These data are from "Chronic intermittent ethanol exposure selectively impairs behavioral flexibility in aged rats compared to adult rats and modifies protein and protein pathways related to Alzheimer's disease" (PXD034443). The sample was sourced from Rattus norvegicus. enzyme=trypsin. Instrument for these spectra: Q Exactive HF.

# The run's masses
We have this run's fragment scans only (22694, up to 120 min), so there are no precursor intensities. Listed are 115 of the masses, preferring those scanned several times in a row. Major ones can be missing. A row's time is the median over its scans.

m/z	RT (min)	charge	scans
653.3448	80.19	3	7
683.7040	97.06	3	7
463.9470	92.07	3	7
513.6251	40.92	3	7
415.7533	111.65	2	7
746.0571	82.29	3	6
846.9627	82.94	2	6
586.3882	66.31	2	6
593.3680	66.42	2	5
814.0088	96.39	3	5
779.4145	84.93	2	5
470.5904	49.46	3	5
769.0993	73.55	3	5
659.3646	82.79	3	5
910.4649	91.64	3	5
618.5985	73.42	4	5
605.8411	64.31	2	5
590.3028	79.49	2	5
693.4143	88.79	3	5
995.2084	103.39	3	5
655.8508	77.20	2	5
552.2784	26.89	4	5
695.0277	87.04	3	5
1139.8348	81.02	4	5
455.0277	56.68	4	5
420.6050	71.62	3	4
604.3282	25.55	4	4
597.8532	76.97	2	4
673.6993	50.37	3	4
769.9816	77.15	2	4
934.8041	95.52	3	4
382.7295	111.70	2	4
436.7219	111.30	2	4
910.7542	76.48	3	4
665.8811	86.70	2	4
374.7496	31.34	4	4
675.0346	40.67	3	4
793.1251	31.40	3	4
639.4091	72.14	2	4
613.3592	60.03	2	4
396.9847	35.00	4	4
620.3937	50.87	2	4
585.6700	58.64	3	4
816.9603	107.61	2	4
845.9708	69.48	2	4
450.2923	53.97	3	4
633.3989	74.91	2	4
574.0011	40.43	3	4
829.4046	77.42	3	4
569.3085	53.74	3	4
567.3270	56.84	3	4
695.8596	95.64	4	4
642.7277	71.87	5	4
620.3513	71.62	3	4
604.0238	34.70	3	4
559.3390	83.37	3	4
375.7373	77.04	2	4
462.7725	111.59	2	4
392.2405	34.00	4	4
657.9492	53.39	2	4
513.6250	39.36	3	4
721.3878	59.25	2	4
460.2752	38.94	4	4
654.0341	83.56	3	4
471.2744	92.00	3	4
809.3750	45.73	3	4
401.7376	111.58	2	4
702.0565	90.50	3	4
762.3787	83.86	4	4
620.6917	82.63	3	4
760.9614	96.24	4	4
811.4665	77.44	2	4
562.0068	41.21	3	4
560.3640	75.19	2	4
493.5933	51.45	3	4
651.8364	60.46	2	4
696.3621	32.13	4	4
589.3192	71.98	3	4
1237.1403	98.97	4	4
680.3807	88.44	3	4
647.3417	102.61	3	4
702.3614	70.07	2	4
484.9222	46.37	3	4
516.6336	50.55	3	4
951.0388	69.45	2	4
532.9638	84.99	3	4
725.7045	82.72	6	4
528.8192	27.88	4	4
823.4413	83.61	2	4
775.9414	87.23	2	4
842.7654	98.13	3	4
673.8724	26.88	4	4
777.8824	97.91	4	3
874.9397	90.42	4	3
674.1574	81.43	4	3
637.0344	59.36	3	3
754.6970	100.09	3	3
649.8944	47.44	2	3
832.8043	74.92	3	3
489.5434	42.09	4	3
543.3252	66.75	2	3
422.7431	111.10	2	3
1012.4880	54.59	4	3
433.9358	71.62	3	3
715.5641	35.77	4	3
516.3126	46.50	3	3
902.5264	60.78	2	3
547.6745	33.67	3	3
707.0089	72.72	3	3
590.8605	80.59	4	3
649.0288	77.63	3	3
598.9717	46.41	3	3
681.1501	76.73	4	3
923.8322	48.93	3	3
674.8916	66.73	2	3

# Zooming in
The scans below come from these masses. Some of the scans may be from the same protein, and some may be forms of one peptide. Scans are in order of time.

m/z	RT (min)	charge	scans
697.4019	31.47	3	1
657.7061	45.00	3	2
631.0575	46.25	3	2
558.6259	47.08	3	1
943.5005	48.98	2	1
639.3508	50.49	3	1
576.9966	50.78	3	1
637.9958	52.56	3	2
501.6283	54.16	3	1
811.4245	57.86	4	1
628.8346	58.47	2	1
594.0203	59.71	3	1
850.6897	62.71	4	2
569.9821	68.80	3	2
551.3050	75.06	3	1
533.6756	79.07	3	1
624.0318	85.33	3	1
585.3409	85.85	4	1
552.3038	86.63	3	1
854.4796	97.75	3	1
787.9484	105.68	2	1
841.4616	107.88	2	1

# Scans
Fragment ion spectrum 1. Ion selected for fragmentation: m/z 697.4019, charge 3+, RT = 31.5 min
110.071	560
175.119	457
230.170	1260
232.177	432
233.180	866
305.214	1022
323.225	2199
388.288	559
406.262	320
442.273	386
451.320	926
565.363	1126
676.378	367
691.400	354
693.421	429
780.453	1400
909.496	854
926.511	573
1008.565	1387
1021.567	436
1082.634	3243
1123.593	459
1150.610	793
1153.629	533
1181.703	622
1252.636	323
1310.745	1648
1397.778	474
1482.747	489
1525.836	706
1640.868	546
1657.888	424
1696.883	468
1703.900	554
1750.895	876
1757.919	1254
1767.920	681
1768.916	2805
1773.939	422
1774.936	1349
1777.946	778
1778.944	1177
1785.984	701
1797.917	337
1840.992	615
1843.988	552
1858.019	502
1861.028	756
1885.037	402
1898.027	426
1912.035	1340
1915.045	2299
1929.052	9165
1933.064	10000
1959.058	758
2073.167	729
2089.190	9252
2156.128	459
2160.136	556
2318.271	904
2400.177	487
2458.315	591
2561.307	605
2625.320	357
Putative peptide: [TMTpro]-TK[TMTpro]EDVESQNK[TMTpro]
How sure: 0.99
Fragment matches:
b_4 1082.63
b_6 1310.75
y_4 780.45
y_6 1008.57
y_2 565.36
tag ion 305.21
y_1 451.32
y_5 909.50
b_8 1525.84
b_5 1181.70
b_7 1397.78
y_7 1123.59
y_3 693.42
precursor-18^3+ 691.40
y_8 1252.64
b_1 406.26

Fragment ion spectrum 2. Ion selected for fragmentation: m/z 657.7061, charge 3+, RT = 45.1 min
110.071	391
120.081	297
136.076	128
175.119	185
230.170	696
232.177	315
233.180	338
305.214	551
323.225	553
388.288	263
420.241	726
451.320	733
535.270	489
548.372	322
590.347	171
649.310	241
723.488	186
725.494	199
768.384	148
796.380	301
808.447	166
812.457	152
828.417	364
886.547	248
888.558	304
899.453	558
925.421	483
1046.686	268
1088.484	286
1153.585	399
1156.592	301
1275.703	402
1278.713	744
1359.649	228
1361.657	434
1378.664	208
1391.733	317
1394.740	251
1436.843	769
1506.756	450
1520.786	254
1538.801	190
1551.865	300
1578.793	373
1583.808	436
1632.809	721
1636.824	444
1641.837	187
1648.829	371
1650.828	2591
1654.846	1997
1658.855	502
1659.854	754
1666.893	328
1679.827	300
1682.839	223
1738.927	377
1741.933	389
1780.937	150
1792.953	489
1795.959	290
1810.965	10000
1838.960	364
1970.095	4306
Putative peptide: [TMTpro]-DDGGFEYK[TMTpro]K[TMTpro]
How sure: 0.90
Fragment matches:
y_7 1436.84
y_1 451.32
b_1 420.24
tag ion 305.21
b_2 535.27
b_6 925.42
b_5 796.38
y_8 1551.87
Imm-F 120.08
b_7 1088.48
y_3 1046.69
b_8 1520.79
b_4 649.31
a_5 768.38
Imm-Y 136.08

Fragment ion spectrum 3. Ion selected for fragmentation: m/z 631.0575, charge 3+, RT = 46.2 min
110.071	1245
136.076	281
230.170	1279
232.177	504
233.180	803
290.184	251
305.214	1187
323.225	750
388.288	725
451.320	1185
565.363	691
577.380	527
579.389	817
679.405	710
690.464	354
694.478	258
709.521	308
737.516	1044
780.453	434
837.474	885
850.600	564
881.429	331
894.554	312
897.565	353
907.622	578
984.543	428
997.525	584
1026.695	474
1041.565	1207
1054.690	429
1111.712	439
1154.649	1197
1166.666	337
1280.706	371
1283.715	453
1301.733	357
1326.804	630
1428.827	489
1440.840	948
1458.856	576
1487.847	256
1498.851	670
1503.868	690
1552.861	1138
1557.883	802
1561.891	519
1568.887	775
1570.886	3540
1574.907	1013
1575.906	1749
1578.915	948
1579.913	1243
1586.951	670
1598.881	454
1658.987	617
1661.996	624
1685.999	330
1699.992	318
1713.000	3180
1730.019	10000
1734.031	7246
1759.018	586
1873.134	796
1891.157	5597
Putative peptide: [TMTpro]-K[TMTpro]LGFGTNNK[TMTpro]
How sure: 0.99
Fragment matches:
precursor 1891.16
y_7 1041.57
y_8 1154.65
tag ion 305.21
y_1 451.32
b_1 737.52
b_8 1440.84
y_5 837.47
y_3 679.41
y_2 565.36
b_7 1326.80
b_3 907.62
b_2 850.60
a_4 1026.70
b_5 1111.71
y_4 780.45
b_4 1054.69
y_6 984.54
a_1 709.52

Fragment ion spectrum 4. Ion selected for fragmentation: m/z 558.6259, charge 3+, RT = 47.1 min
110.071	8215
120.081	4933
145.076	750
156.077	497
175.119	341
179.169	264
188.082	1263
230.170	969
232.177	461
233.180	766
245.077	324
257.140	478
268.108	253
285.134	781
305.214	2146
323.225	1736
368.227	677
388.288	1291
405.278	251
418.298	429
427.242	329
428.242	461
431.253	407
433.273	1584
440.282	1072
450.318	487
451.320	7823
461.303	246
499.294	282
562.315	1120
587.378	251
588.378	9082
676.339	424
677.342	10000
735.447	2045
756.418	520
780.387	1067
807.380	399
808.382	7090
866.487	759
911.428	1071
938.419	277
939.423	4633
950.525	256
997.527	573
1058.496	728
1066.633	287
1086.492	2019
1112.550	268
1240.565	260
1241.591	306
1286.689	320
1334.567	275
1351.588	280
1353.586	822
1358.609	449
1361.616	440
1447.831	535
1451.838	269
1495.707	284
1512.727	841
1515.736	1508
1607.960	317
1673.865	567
Putative peptide: [TMTpro]-QEDMMFHK[TMTpro]
How sure: 0.99
Fragment matches:
b_3 677.34
y_2 588.38
Imm-H 110.07
y_1 451.32
b_4 808.38
Imm-F 120.08
b_5 939.42
tag ion 305.21
y_3 735.45
b_6 1086.49
b_1 433.27
b_2 562.32
a_5 911.43
a_4 780.39
int FH 285.13
y_4 866.49
a_6 1058.50
y_3^2+ 368.23
y_5 997.53
precursor 1673.87
int FH-28 257.14
int ED 245.08
y_7 1241.59
y_6 1112.55
a_1 405.28

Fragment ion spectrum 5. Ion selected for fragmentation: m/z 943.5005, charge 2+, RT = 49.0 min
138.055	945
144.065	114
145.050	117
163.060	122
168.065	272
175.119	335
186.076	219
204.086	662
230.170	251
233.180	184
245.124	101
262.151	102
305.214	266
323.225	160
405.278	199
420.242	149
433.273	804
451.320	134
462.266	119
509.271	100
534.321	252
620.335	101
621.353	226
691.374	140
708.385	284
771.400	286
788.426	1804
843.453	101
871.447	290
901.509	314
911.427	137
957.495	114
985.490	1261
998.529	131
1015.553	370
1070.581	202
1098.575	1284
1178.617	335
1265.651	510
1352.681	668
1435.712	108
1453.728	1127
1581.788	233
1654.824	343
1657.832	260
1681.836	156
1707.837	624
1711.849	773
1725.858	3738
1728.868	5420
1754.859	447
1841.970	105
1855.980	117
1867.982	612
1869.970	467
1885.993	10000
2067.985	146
Putative peptide: [TMTpro]-QTSSYNIPASASISR
How sure: 0.99
Fragment matches:
precursor 1885.99
y_8 788.43
b_7 1098.58
b_6 985.49
y_14 1453.73
b_1 433.27
y_13 1352.68
y_12 1265.65
y_10 1015.55
y_1 175.12
y_11 1178.62
y_9 901.51
b_5 871.45
y_8-17 771.40
b_4 708.39
tag ion 305.21
b_2 534.32
b_3 621.35
a_7 1070.58
a_1 405.28
y_7 691.37
y_10-17 998.53
y_4 462.27
a_6 957.50
y_14-18 1435.71
y_2 262.15
y_2-17 245.12
y_6 620.34
a_5 843.45

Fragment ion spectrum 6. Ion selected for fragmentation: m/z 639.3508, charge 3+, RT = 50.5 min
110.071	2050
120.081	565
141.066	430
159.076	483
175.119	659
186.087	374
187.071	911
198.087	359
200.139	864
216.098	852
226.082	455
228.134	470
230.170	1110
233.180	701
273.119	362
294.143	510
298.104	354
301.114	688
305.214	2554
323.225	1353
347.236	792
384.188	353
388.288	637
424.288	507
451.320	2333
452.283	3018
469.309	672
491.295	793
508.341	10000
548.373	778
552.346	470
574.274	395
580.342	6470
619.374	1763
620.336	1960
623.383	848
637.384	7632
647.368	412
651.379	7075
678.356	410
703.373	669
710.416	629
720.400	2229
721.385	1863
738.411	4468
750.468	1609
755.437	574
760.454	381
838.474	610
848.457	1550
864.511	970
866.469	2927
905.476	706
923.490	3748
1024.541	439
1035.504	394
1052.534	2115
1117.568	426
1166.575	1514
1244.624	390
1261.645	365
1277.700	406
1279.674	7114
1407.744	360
Putative peptide: [TMTpro]-FQASQGENLEGK[TMTpro]
How sure: 0.99
Fragment matches:
y_2 508.34
y_3 637.38
b_3 651.38
b_2 580.34
b_4 738.41
b_6 923.49
b_1 452.28
b_5 866.47
tag ion 305.21
y_1 451.32
b_4-18 720.40
b_7 1052.53
b_4-17 721.39
y_3-18 619.37
y_4 750.47
b_5-18 848.46
b_8 1166.58
y_5 864.51
int GE 187.07
int NL-28 200.14
int SQ 216.10
a_3 623.38
b_6-18 905.48
int GEN 301.11
a_4 710.42
a_5 838.47
Imm-F 120.08
a_1 424.29
int AS 159.08
a_2 552.35
int NL 228.13
a_7 1024.54
int AS-18 141.07
b_7-17 1035.50
int QG 186.09
b_9-18 1261.65
int SQG 273.12
int SQ-18 198.09

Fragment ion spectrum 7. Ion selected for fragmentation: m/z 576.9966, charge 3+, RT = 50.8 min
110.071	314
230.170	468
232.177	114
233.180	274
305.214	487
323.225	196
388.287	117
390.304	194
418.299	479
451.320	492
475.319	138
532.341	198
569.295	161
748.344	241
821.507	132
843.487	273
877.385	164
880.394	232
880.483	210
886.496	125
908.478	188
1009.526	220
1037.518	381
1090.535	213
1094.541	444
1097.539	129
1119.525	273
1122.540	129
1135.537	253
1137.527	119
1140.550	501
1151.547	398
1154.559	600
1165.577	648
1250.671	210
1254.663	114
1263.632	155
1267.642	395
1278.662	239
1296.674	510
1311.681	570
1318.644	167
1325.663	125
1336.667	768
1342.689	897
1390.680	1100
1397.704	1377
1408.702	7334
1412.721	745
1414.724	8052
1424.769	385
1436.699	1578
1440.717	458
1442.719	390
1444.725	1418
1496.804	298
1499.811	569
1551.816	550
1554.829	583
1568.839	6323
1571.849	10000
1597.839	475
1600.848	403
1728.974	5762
Putative peptide: [TMTpro]-LGGPQEEQIK[TMTpro] with a sodium ion in place of a proton (+21.982 Da); the site is not settled
How sure: 0.40
Fragment matches:
precursor 1728.97
b_8 1165.58
y_9 1311.68
y_1 451.32
tag ion 305.21
b_1 418.30
b_7 1037.52
y_4 843.49
b_9 1278.66
a_7 1009.53
a_9 1250.67
b_3 532.34
a_1 390.30
b_2 475.32
b_6 886.50
y_8 1254.66

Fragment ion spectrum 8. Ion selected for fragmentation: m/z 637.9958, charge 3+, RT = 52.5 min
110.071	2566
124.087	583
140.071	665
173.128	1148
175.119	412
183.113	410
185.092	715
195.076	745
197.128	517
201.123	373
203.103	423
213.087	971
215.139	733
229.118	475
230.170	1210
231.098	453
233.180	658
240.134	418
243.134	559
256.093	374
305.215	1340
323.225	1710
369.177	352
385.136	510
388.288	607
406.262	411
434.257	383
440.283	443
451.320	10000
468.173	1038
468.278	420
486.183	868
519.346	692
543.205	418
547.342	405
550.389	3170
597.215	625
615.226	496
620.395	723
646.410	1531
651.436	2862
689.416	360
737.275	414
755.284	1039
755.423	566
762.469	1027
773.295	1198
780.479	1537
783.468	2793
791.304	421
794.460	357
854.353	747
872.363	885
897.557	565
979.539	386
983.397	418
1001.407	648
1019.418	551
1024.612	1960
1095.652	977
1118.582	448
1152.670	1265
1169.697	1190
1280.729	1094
Putative peptide: ETDGTEGTVEIETVK[TMTpro]
How sure: 0.99
Fragment matches:
y_1 451.32
y_2 550.39
y_3 651.44
y_4 780.48
tag ion 305.22
b_8-18 773.30
int TV-28 173.13
y_4-18 762.47
b_2-18 213.09
b_9-18 872.36
b_5-18 486.18
int EI-28 215.14
b_10-18 1001.41
y_11^2+ 755.42
int EI 243.13
b_10 1019.42
b_4-18 385.14
b_6-18 615.23
int VE 229.12
b_2 231.10
a_2 203.10
b_8 791.30
int TV-18 183.11
int TV 201.12

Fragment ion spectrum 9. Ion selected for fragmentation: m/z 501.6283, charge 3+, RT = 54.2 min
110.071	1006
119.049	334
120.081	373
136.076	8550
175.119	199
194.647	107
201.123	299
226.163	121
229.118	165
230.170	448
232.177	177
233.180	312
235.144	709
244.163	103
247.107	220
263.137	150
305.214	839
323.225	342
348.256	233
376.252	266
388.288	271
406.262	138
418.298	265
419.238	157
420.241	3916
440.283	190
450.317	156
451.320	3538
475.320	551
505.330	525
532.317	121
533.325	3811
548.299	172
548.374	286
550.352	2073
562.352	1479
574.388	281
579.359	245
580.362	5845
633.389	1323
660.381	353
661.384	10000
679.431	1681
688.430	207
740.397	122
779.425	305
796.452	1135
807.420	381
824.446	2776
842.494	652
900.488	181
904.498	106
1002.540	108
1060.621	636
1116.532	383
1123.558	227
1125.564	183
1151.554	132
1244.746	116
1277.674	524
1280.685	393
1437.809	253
Putative peptide: [TMTpro]-DLQYVEK[TMTpro]
How sure: 0.99
Fragment matches:
b_3 661.38
Imm-Y 136.08
y_2 580.36
b_1 420.24
b_2 533.33
y_1 451.32
b_4 824.45
y_3 679.43
y_2-18 562.35
a_3 633.39
a_4 796.45
tag ion 305.21
int YV-28 235.14
y_4 842.49
a_2 505.33
b_4-17 807.42
int VE-28 201.12
int VE 229.12
int YV 263.14
y_1^2+ 226.16

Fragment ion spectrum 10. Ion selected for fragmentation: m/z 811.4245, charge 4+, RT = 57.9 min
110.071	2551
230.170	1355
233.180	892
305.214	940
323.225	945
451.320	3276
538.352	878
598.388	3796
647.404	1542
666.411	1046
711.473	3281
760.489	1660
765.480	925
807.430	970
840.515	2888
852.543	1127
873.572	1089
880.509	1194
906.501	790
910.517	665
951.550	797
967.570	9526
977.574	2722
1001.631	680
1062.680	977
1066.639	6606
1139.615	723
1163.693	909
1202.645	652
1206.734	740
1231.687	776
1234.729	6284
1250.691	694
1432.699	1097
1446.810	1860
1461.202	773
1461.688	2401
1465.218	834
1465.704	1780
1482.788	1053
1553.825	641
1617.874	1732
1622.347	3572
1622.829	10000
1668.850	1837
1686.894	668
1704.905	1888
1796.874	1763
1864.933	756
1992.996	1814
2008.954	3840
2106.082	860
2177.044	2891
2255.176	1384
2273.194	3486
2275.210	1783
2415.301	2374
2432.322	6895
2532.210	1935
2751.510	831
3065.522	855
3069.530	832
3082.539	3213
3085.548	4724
Putative peptide: [TMTpro]-K[TMTpro]DDVPAPDGNSC[Carbamidomethyl]QIC[Carbamidomethyl]HEIFK[TMTpro]
How sure: 0.99
Fragment matches:
b_3 967.57
b_4 1066.64
b_6 1234.73
y_14 2008.95
y_2 598.39
y_3 711.47
y_1 451.32
y_16 2177.04
y_4 840.52
y_5 977.57
Imm-H 110.07
b_17 2532.21
b_11 1704.91
b_8 1446.81
b_13 1993.00
y_12 1796.87
b_10 1617.87
b_2 852.54
tag ion 305.21
b_5 1163.69
b_14 2106.08
b_12 1864.93
a_6 1206.73
y_7 1250.69
b_11-18 1686.89

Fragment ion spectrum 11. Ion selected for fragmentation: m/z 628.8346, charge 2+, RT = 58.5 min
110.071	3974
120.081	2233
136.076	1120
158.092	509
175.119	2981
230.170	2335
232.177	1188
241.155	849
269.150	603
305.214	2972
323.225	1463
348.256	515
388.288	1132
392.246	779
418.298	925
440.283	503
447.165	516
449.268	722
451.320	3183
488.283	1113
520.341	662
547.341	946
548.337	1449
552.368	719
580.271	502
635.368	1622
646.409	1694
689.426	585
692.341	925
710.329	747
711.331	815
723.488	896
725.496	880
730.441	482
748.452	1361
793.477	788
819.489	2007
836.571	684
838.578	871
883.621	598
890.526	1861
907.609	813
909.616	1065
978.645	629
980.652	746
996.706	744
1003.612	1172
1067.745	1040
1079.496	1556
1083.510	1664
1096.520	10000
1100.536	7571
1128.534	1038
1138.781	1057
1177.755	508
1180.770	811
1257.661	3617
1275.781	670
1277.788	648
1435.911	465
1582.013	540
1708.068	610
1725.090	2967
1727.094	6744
Putative peptide: [TMTpro]-IEVFC[Carbamidomethyl]ER
How sure: 0.90
Fragment matches:
y_1 175.12
tag ion 305.21
Imm-F 120.08
b_3 646.41
b_2 547.34
b_1 418.30
b_4 793.48
y_5 710.33
y_3-17 447.17
y_1-17 158.09

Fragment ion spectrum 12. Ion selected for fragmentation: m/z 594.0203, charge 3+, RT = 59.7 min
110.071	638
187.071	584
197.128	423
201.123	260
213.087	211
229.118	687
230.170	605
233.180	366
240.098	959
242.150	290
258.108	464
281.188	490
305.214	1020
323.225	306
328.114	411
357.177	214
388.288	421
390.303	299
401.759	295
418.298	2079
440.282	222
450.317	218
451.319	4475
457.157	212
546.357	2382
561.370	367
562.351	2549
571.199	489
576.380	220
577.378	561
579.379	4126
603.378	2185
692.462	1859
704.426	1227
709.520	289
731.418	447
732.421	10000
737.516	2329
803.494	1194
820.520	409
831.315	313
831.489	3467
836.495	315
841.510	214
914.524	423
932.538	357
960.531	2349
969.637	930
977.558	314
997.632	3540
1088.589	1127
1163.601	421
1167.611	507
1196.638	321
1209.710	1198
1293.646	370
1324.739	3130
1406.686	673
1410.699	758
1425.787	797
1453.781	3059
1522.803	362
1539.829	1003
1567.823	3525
Putative peptide: [TMTpro]-LQGEVEQLQK[TMTpro]
How sure: 0.99
Fragment matches:
b_4 732.42
y_1 451.32
y_2 579.38
b_5 831.49
y_2-17 562.35
b_2 546.36
b_6 960.53
b_3 603.38
b_1 418.30
y_3 692.46
a_4 704.43
y_4-17 803.49
b_7 1088.59
tag ion 305.21
int EQ-18 240.10
int EV 229.12
int GE 187.07
int EQ 258.11
y_4 820.52
y_2-18 561.37
y_5-17 932.54
a_1 390.30
int QL 242.15
int EV-28 201.12
int VEQ 357.18

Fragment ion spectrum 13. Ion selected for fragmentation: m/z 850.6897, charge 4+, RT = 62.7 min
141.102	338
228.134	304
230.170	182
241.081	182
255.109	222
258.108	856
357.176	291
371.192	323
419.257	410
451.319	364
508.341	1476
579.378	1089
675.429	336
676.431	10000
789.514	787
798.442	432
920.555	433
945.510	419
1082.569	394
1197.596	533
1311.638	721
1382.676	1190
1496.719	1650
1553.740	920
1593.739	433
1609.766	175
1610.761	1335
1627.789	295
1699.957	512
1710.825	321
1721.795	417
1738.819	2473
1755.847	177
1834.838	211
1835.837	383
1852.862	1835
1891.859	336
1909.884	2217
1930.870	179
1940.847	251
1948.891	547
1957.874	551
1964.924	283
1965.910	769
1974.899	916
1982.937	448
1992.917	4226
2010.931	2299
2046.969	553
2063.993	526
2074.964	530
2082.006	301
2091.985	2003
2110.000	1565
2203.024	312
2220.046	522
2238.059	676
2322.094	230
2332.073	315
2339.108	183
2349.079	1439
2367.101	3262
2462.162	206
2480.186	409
Putative peptide: [TMTpro]-GGPPGQFHDNANGGQNGTVQEIMIPAGK[TMTpro]
How sure: 0.99
Fragment matches:
y_4 676.43
b_18-18 1992.92
b_21 2367.10
b_15 1738.82
b_18 2010.93
b_17 1909.88
b_19-18 2091.99
b_16 1852.86
b_12 1496.72
b_19 2110.00
y_2 508.34
b_21-18 2349.08
b_14 1610.76
b_11 1382.68
y_3 579.38
b_13 1553.74
int QE 258.11
y_5 789.51
b_10 1311.64
b_20 2238.06
b_9 1197.60
b_20-18 2220.05
a_18 1982.94
y_6 920.56
b_14-17 1593.74
b_6 798.44
b_7 945.51
b_15-17 1721.80
b_2 419.26
b_22 2480.19
b_8 1082.57
b_16-17 1835.84
y_1 451.32
b_17-18 1891.86
int QEI 371.19
a_15 1710.83
int VQ 228.13
a_19 2082.01
int VQE 357.18
b_16-18 1834.84
b_22-18 2462.16
a_21 2339.11

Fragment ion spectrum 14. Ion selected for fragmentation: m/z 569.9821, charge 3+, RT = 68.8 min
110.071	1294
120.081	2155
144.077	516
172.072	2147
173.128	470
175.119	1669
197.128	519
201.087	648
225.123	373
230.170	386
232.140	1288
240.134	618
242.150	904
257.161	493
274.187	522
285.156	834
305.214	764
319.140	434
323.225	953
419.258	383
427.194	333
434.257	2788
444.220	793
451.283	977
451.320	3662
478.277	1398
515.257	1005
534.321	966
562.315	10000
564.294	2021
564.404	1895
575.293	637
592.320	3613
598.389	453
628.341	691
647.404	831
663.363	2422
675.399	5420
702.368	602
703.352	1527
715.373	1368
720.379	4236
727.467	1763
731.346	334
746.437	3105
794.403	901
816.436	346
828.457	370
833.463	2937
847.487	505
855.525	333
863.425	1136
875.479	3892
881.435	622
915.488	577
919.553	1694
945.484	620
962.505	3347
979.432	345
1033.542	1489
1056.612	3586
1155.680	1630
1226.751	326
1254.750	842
Putative peptide: [TMTpro]-EQLAELQNGFVR
How sure: 0.99
Fragment matches:
b_2 562.32
b_3 675.40
y_6 720.38
b_5 875.48
y_5 592.32
y_8 962.51
b_4 746.44
y_7 833.46
b_1 434.26
Imm-F 120.08
int NG 172.07
y_1 175.12
y_6-17 703.35
y_9 1033.54
y_4 478.28
a_2 534.32
int QL 242.15
a_3 647.40
tag ion 305.21
int AE 201.09
y_5-17 575.29
y_8-17 945.48
y_2 274.19
int NG-28 144.08
a_5 847.49
y_2-17 257.16
int NGF 319.14
y_7-17 816.44

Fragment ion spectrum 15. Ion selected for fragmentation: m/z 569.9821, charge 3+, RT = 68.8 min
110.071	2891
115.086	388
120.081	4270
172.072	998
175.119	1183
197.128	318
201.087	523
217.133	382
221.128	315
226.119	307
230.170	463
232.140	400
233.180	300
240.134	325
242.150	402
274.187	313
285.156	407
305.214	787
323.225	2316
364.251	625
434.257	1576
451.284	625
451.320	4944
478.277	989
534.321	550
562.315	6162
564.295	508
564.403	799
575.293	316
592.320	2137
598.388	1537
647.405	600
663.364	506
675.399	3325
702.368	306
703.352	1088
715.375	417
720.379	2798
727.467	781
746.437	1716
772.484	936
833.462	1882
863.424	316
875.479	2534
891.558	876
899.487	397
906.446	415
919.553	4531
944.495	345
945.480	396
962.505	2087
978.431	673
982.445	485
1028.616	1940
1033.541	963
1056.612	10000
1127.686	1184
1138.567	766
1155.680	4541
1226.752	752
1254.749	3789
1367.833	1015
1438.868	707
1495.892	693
The same precursor as scan 14 and at about the same time. Shared peaks include that scan's y_1, y_2, y_4, y_5, y_6, y_7, y_8 and y_9.
Putative peptide: [TMTpro]-EQLAELQNGFVR
How sure: 0.99
Fragment matches:
b_2 562.32
Imm-F 120.08
b_3 675.40
y_6 720.38
b_5 875.48
y_5 592.32
y_8 962.51
y_7 833.46
b_4 746.44
b_1 434.26
y_1 175.12
y_6-17 703.35
y_4 478.28
y_9 1033.54
tag ion 305.21
a_3 647.41
a_2 534.32
y_8-17 945.48
y_8-18 944.50
y_5-17 575.29
y_2 274.19

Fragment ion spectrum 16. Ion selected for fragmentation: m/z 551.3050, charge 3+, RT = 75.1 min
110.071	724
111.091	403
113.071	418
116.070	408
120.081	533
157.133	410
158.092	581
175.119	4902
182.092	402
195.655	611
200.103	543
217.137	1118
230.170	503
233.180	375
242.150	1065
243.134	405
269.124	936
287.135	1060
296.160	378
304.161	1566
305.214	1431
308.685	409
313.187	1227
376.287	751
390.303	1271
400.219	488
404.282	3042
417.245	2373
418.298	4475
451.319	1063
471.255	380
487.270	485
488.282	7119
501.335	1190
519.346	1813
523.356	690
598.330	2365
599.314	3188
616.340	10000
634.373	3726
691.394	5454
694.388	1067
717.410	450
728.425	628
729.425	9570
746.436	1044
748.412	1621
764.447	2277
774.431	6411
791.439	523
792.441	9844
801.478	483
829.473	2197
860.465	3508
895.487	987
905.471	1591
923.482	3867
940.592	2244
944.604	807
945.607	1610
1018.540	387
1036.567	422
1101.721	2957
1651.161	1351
Putative peptide: [TMTpro]-ITDGTMLQAIER
How sure: 0.99
Fragment matches:
y_5 616.34
b_5 792.44
y_6 729.43
y_4 488.28
b_5-18 774.43
b_4 691.39
y_1 175.12
b_1 418.30
b_6 923.48
b_3 634.37
y_7 860.47
y_5-17 599.31
y_3 417.25
y_5-18 598.33
a_5 764.45
b_2 519.35
b_6-18 905.47
y_2 304.16
tag ion 305.21
a_1 390.30
int LQA 313.19
b_2-18 501.34
int LQ 242.15
y_2-17 287.14
a_6 895.49
y_1-17 158.09
int QA 200.10
y_3-17 400.22
b_7 1036.57
int IE 243.13
y_9 1018.54
y_4-17 471.26

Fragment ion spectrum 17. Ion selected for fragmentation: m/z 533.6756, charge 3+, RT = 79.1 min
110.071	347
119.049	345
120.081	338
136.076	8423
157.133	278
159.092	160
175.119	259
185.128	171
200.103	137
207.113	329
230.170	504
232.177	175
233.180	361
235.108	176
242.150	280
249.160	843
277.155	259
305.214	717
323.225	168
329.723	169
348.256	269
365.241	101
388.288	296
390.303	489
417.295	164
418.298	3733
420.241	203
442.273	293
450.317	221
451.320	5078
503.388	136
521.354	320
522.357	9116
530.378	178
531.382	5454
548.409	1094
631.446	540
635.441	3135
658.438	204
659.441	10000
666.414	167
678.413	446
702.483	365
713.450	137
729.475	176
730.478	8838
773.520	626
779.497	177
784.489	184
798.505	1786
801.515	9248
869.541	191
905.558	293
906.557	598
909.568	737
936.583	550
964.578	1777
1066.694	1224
Putative peptide: [TMTpro]-LLQAAYLAK[TMTpro]
How sure: 0.99
Fragment matches:
b_3 659.44
b_5 801.52
y_2 522.36
b_4 730.48
Imm-Y 136.08
b_2 531.38
y_1 451.32
b_1 418.30
y_3 635.44
y_4 798.51
b_6 964.58
int YL-28 249.16
tag ion 305.21
a_5 773.52
a_6 936.58
a_3 631.45
a_1 390.30
a_4 702.48
int AY-28 207.11
int LQ 242.15
int LA-28 157.13
int YL 277.16
y_5 869.54
b_5-17 784.49
int AY 235.11
int LA 185.13
b_4-17 713.45
int QA 200.10
a_2 503.39

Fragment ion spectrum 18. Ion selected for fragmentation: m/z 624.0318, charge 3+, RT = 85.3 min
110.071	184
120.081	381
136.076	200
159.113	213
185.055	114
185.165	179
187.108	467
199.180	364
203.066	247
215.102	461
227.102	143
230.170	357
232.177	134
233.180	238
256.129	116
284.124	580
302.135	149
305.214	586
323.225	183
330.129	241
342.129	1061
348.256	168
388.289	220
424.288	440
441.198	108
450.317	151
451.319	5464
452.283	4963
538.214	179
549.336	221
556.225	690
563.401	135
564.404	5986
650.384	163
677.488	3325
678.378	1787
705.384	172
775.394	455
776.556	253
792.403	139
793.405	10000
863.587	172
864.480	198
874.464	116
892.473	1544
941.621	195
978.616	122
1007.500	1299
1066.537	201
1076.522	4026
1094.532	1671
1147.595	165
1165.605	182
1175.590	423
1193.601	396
Putative peptide: [TMTpro]-FPEDVDSVIIK[TMTpro]
How sure: 0.99
Fragment matches:
b_4 793.41
y_2 564.40
y_1 451.32
b_1 452.28
b_7-18 1076.52
y_3 677.49
b_3 678.38
b_7 1094.53
b_5 892.47
b_6 1007.50
int PED 342.13
int PEDVD 556.23
tag ion 305.21
int VDS-18 284.12
int SV 187.11
int DV 215.10
b_4-18 775.39
a_1 424.29
b_8-18 1175.59
b_8 1193.60
Imm-F 120.08
y_4 776.56
int DS 203.07
int DVD 330.13
b_2 549.34
int SV-28 159.11
a_7 1066.54
a_5 864.48
a_8 1165.61
y_5 863.59
a_3 650.38
int VDS 302.14
int PE 227.10
y_6 978.62
b_5-18 874.46
int DS-18 185.06
int PEDV 441.20

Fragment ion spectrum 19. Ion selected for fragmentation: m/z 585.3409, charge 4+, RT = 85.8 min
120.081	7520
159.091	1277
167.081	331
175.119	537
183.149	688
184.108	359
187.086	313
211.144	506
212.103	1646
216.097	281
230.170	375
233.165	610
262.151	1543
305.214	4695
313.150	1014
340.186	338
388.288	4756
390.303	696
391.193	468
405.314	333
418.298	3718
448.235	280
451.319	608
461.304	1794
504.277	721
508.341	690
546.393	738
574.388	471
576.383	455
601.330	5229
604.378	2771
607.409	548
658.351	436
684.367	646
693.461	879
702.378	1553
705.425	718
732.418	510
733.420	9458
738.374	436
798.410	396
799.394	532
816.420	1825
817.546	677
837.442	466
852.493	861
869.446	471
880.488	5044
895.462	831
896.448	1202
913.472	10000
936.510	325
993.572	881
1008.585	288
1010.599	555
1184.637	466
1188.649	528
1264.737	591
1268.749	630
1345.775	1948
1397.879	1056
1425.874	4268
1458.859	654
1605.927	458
Putative peptide: [TMTpro]-LWEFLK[TMTpro]PNTPLESR
How sure: 0.99
Fragment matches:
y_8 913.47
b_3 733.42
Imm-F 120.08
y_5 601.33
b_4 880.49
tag ion 305.21
b_6 1425.87
b_1 418.30
b_2 604.38
y_9 1345.78
y_7 816.42
int PN 212.10
y_6 702.38
y_2 262.15
Imm-W 159.09
y_8-17 896.45
a_6 1397.88
int PNT 313.15
b_5 993.57
int FLK[TMTpro] 693.46
a_4 852.49
y_8-18 895.46
int LK[TMTpro] 546.39
y_4 504.28
a_3 705.43
a_1 390.30
int PL-28 183.15
y_10 1458.86
y_6-18 684.37
y_1 175.12
y_7-17 799.39
int PL 211.14
y_3 391.19
y_11 1605.93
a_2 576.38
y_7-18 798.41
int PN-28 184.11
int PLE 340.19
int NT 216.10
y_8-18^2+ 448.24

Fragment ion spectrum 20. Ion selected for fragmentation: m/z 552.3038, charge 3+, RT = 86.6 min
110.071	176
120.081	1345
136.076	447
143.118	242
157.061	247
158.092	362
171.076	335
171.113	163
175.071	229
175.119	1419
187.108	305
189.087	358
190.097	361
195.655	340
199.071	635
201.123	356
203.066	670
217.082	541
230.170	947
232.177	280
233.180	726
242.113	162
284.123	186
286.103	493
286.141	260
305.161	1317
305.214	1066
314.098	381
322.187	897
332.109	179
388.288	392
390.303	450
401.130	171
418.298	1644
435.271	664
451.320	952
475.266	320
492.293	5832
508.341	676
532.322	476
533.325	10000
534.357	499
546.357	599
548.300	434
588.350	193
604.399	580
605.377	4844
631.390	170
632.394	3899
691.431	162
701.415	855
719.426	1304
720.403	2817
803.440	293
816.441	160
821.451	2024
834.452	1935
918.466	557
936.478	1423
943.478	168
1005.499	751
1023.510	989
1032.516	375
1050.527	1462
Putative peptide: [TMTpro]-IDVSDTDLGIFR
How sure: 0.99
Fragment matches:
b_2 533.33
y_4 492.29
y_5 605.38
b_3 632.39
y_6 720.40
y_7 821.45
b_5 834.45
b_1 418.30
b_7 1050.53
y_8 936.48
y_1 175.12
Imm-F 120.08
y_2-17 305.16
b_4 719.43
tag ion 305.21
y_9 1023.51
y_2 322.19
b_4-18 701.42
y_9-18 1005.50
int SD 203.07
y_3 435.27
int DT-18 199.07
a_3 604.40
y_8-18 918.47
int DT 217.08
a_1 390.30
int DTD-18 314.10
b_7-18 1032.52
y_1-17 158.09
int DT-28 189.09
y_4-17 475.27
int VS 187.11
y_7-18 803.44
int DLG 286.14
int LG-28 143.12
int SD-28 175.07
y_5-17 588.35
int DTD 332.11
int LG 171.11
a_4 691.43
b_5-18 816.44

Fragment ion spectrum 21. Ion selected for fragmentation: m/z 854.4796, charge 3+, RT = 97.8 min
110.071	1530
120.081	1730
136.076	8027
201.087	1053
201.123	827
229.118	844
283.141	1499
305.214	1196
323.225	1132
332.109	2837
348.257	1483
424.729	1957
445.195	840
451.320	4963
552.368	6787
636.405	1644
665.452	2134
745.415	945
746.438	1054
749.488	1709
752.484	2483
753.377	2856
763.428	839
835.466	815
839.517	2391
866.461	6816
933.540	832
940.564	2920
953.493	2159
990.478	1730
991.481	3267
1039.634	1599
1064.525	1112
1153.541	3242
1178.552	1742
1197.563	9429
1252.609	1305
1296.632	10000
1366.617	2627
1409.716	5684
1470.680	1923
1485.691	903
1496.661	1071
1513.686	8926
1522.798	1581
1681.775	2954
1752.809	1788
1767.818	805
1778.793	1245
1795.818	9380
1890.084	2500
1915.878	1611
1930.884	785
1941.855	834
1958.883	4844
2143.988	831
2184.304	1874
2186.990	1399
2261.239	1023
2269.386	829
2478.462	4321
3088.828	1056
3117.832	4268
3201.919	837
Putative peptide: [TMTpro]-EM[Oxidation]ATISEDVIIVTSSLTK[TMTpro]
How sure: 0.99
Fragment matches:
b_9 1296.63
b_8 1197.56
b_5 866.46
y_2 552.37
b_10 1409.72
y_1 451.32
y_6 940.56
b_4 753.38
int SED 332.11
y_4 752.48
y_5 839.52
b_6 953.49
y_3 665.45
y_7 1039.63
b_11 1522.80
tag ion 305.21
b_7-18 1064.53
int ISED 445.20

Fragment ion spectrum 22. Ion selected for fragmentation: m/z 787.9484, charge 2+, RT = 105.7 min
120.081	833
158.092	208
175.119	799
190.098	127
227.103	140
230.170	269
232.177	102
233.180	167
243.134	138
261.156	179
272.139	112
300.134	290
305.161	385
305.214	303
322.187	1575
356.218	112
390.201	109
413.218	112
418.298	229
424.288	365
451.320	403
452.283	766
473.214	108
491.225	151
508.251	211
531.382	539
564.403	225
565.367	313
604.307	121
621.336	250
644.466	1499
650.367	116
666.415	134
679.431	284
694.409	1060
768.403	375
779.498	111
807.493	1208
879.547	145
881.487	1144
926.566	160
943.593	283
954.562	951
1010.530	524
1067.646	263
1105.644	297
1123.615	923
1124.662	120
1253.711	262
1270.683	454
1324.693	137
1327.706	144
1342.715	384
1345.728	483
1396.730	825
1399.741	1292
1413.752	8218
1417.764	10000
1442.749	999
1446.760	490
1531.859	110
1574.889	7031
Putative peptide: [TMTpro]-FLELFLGEFR
How sure: 0.99
Fragment matches:
precursor 1574.89
y_2 322.19
b_4 807.49
y_7 881.49
b_3 694.41
b_5 954.56
y_9 1123.62
Imm-F 120.08
y_1 175.12
b_1 452.28
y_8 1010.53
y_2-17 305.16
y_6 768.40
a_1 424.29
b_2 565.37
tag ion 305.21
b_6 1067.65
b_8 1253.71
y_5 621.34
y_4 508.25
y_1-17 158.09
a_5 926.57
y_4-17 491.23
a_3 666.42
y_5-17 604.31
b_7 1124.66
int LEL 356.22
a_4 779.50
int ELF 390.20

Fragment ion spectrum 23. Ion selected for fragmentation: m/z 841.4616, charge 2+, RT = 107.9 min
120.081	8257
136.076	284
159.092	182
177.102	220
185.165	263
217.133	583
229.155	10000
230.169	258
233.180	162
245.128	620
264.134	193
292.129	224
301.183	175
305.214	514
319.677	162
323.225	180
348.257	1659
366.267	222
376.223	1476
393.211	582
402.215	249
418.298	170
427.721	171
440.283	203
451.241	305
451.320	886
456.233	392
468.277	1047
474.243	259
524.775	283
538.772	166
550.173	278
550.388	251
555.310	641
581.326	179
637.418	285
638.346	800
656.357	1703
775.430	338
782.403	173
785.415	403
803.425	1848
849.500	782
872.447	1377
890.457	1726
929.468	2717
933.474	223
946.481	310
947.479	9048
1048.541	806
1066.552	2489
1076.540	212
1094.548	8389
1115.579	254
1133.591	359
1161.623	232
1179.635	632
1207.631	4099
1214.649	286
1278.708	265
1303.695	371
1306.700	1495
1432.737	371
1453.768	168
Putative peptide: [TMTpro]-YSTFSGFLVFPL
How sure: 0.99
Fragment matches:
y_2 229.16
b_6 947.48
b_7 1094.55
Imm-F 120.08
b_8 1207.63
b_6-18 929.47
a_7 1066.55
b_4 803.43
b_5 890.46
b_3 656.36
b_9 1306.70
y_3 376.22
b_5-18 872.45
b_1 468.28
b_3-18 638.35
b_2 555.31
a_8 1179.64
int FP 245.13
int FP-28 217.13
tag ion 305.21
b_4-18 785.42
a_4 775.43
y_11 1214.65
Imm-Y 136.08
a_9 1278.71
int FSG 292.13
b_7-18 1076.54
a_1 440.28
b_10 1453.77

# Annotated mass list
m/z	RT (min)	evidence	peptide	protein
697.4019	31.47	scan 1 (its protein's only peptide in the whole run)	[TMTpro]-TK[TMTpro]EDVESQNK[TMTpro]	Herc2 (rests on one peptide)
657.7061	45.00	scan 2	[TMTpro]-DDGGFEYK[TMTpro]K[TMTpro]	Copg2
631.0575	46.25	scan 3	[TMTpro]-K[TMTpro]LGFGTNNK[TMTpro]	Paox
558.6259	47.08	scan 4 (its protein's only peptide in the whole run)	[TMTpro]-QEDMMFHK[TMTpro]	Adcy5 (rests on one peptide)
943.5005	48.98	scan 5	[TMTpro]-QTSSYNIPASASISR	Plxna2
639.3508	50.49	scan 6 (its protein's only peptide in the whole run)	[TMTpro]-FQASQGENLEGK[TMTpro]	Pogz (rests on one peptide)
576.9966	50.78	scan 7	[TMTpro]-LGGPQEEQIK[TMTpro] + a sodium ion in place of a proton (+21.982 Da) (site open) (only a guess)	Taldo1, if the peptide is right
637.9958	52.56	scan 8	ETDGTEGTVEIETVK[TMTpro]	Ppm1e
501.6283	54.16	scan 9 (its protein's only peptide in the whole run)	[TMTpro]-DLQYVEK[TMTpro]	Olfm1 (rests on one peptide)
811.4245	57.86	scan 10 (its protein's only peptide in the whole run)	[TMTpro]-K[TMTpro]DDVPAPDGNSC[Carbamidomethyl]QIC[Carbamidomethyl]HEIFK[TMTpro]	Ttc3 (rests on one peptide)
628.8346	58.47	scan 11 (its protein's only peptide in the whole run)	[TMTpro]-IEVFC[Carbamidomethyl]ER	Ppil3 (rests on one peptide)
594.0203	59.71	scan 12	[TMTpro]-LQGEVEQLQK[TMTpro]	Golga2
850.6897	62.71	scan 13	[TMTpro]-GGPPGQFHDNANGGQNGTVQEIMIPAGK[TMTpro]	Khsrp
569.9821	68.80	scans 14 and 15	[TMTpro]-EQLAELQNGFVR	Golga2
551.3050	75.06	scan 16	[TMTpro]-ITDGTMLQAIER	Copg2
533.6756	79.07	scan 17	[TMTpro]-LLQAAYLAK[TMTpro]	Plxna2
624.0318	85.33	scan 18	[TMTpro]-FPEDVDSVIIK[TMTpro]	Sidt1
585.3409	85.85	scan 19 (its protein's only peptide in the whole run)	[TMTpro]-LWEFLK[TMTpro]PNTPLESR	Elmod1 (rests on one peptide)
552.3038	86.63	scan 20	[TMTpro]-IDVSDTDLGIFR	Sidt1
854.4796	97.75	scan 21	[TMTpro]-EM[Oxidation]ATISEDVIIVTSSLTK[TMTpro]	Copg2
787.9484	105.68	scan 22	[TMTpro]-FLELFLGEFR	Ppm1e
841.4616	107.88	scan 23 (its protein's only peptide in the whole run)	[TMTpro]-YSTFSGFLVFPL	Cbln1 (or a close relative) (rests on one peptide)

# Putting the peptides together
- Scans 2, 16 and 21: 3 peptides of Coatomer subunit gamma (Copg2, A0ABK0L4I3). These scans cover residues 109-126, 146-157 and 422-430 of its 886 residues.
- Scans 5 and 17: 2 peptides of Plexin-A2 (Plxna2, D3ZWP6). These scans cover residues 309-317 and 1601-1615 of its 1894 residues.
- Scans 8 and 22: 2 peptides of Protein phosphatase 1E (Ppm1e, Q80Z30). These scans cover residues 14-23 and 183-197 of its 750 residues.
- Scans 12, 14 and 15: 2 peptides of Golgin subfamily A member 2 (Golga2, Q62839). These scans cover residues 465-474 and 547-558 of its 998 residues.
- Scans 18 and 20: 2 peptides of SID1 transmembrane family member 1 (Sidt1, Q6Q3F5). These scans cover residues 193-203 and 654-665 of its 831 residues.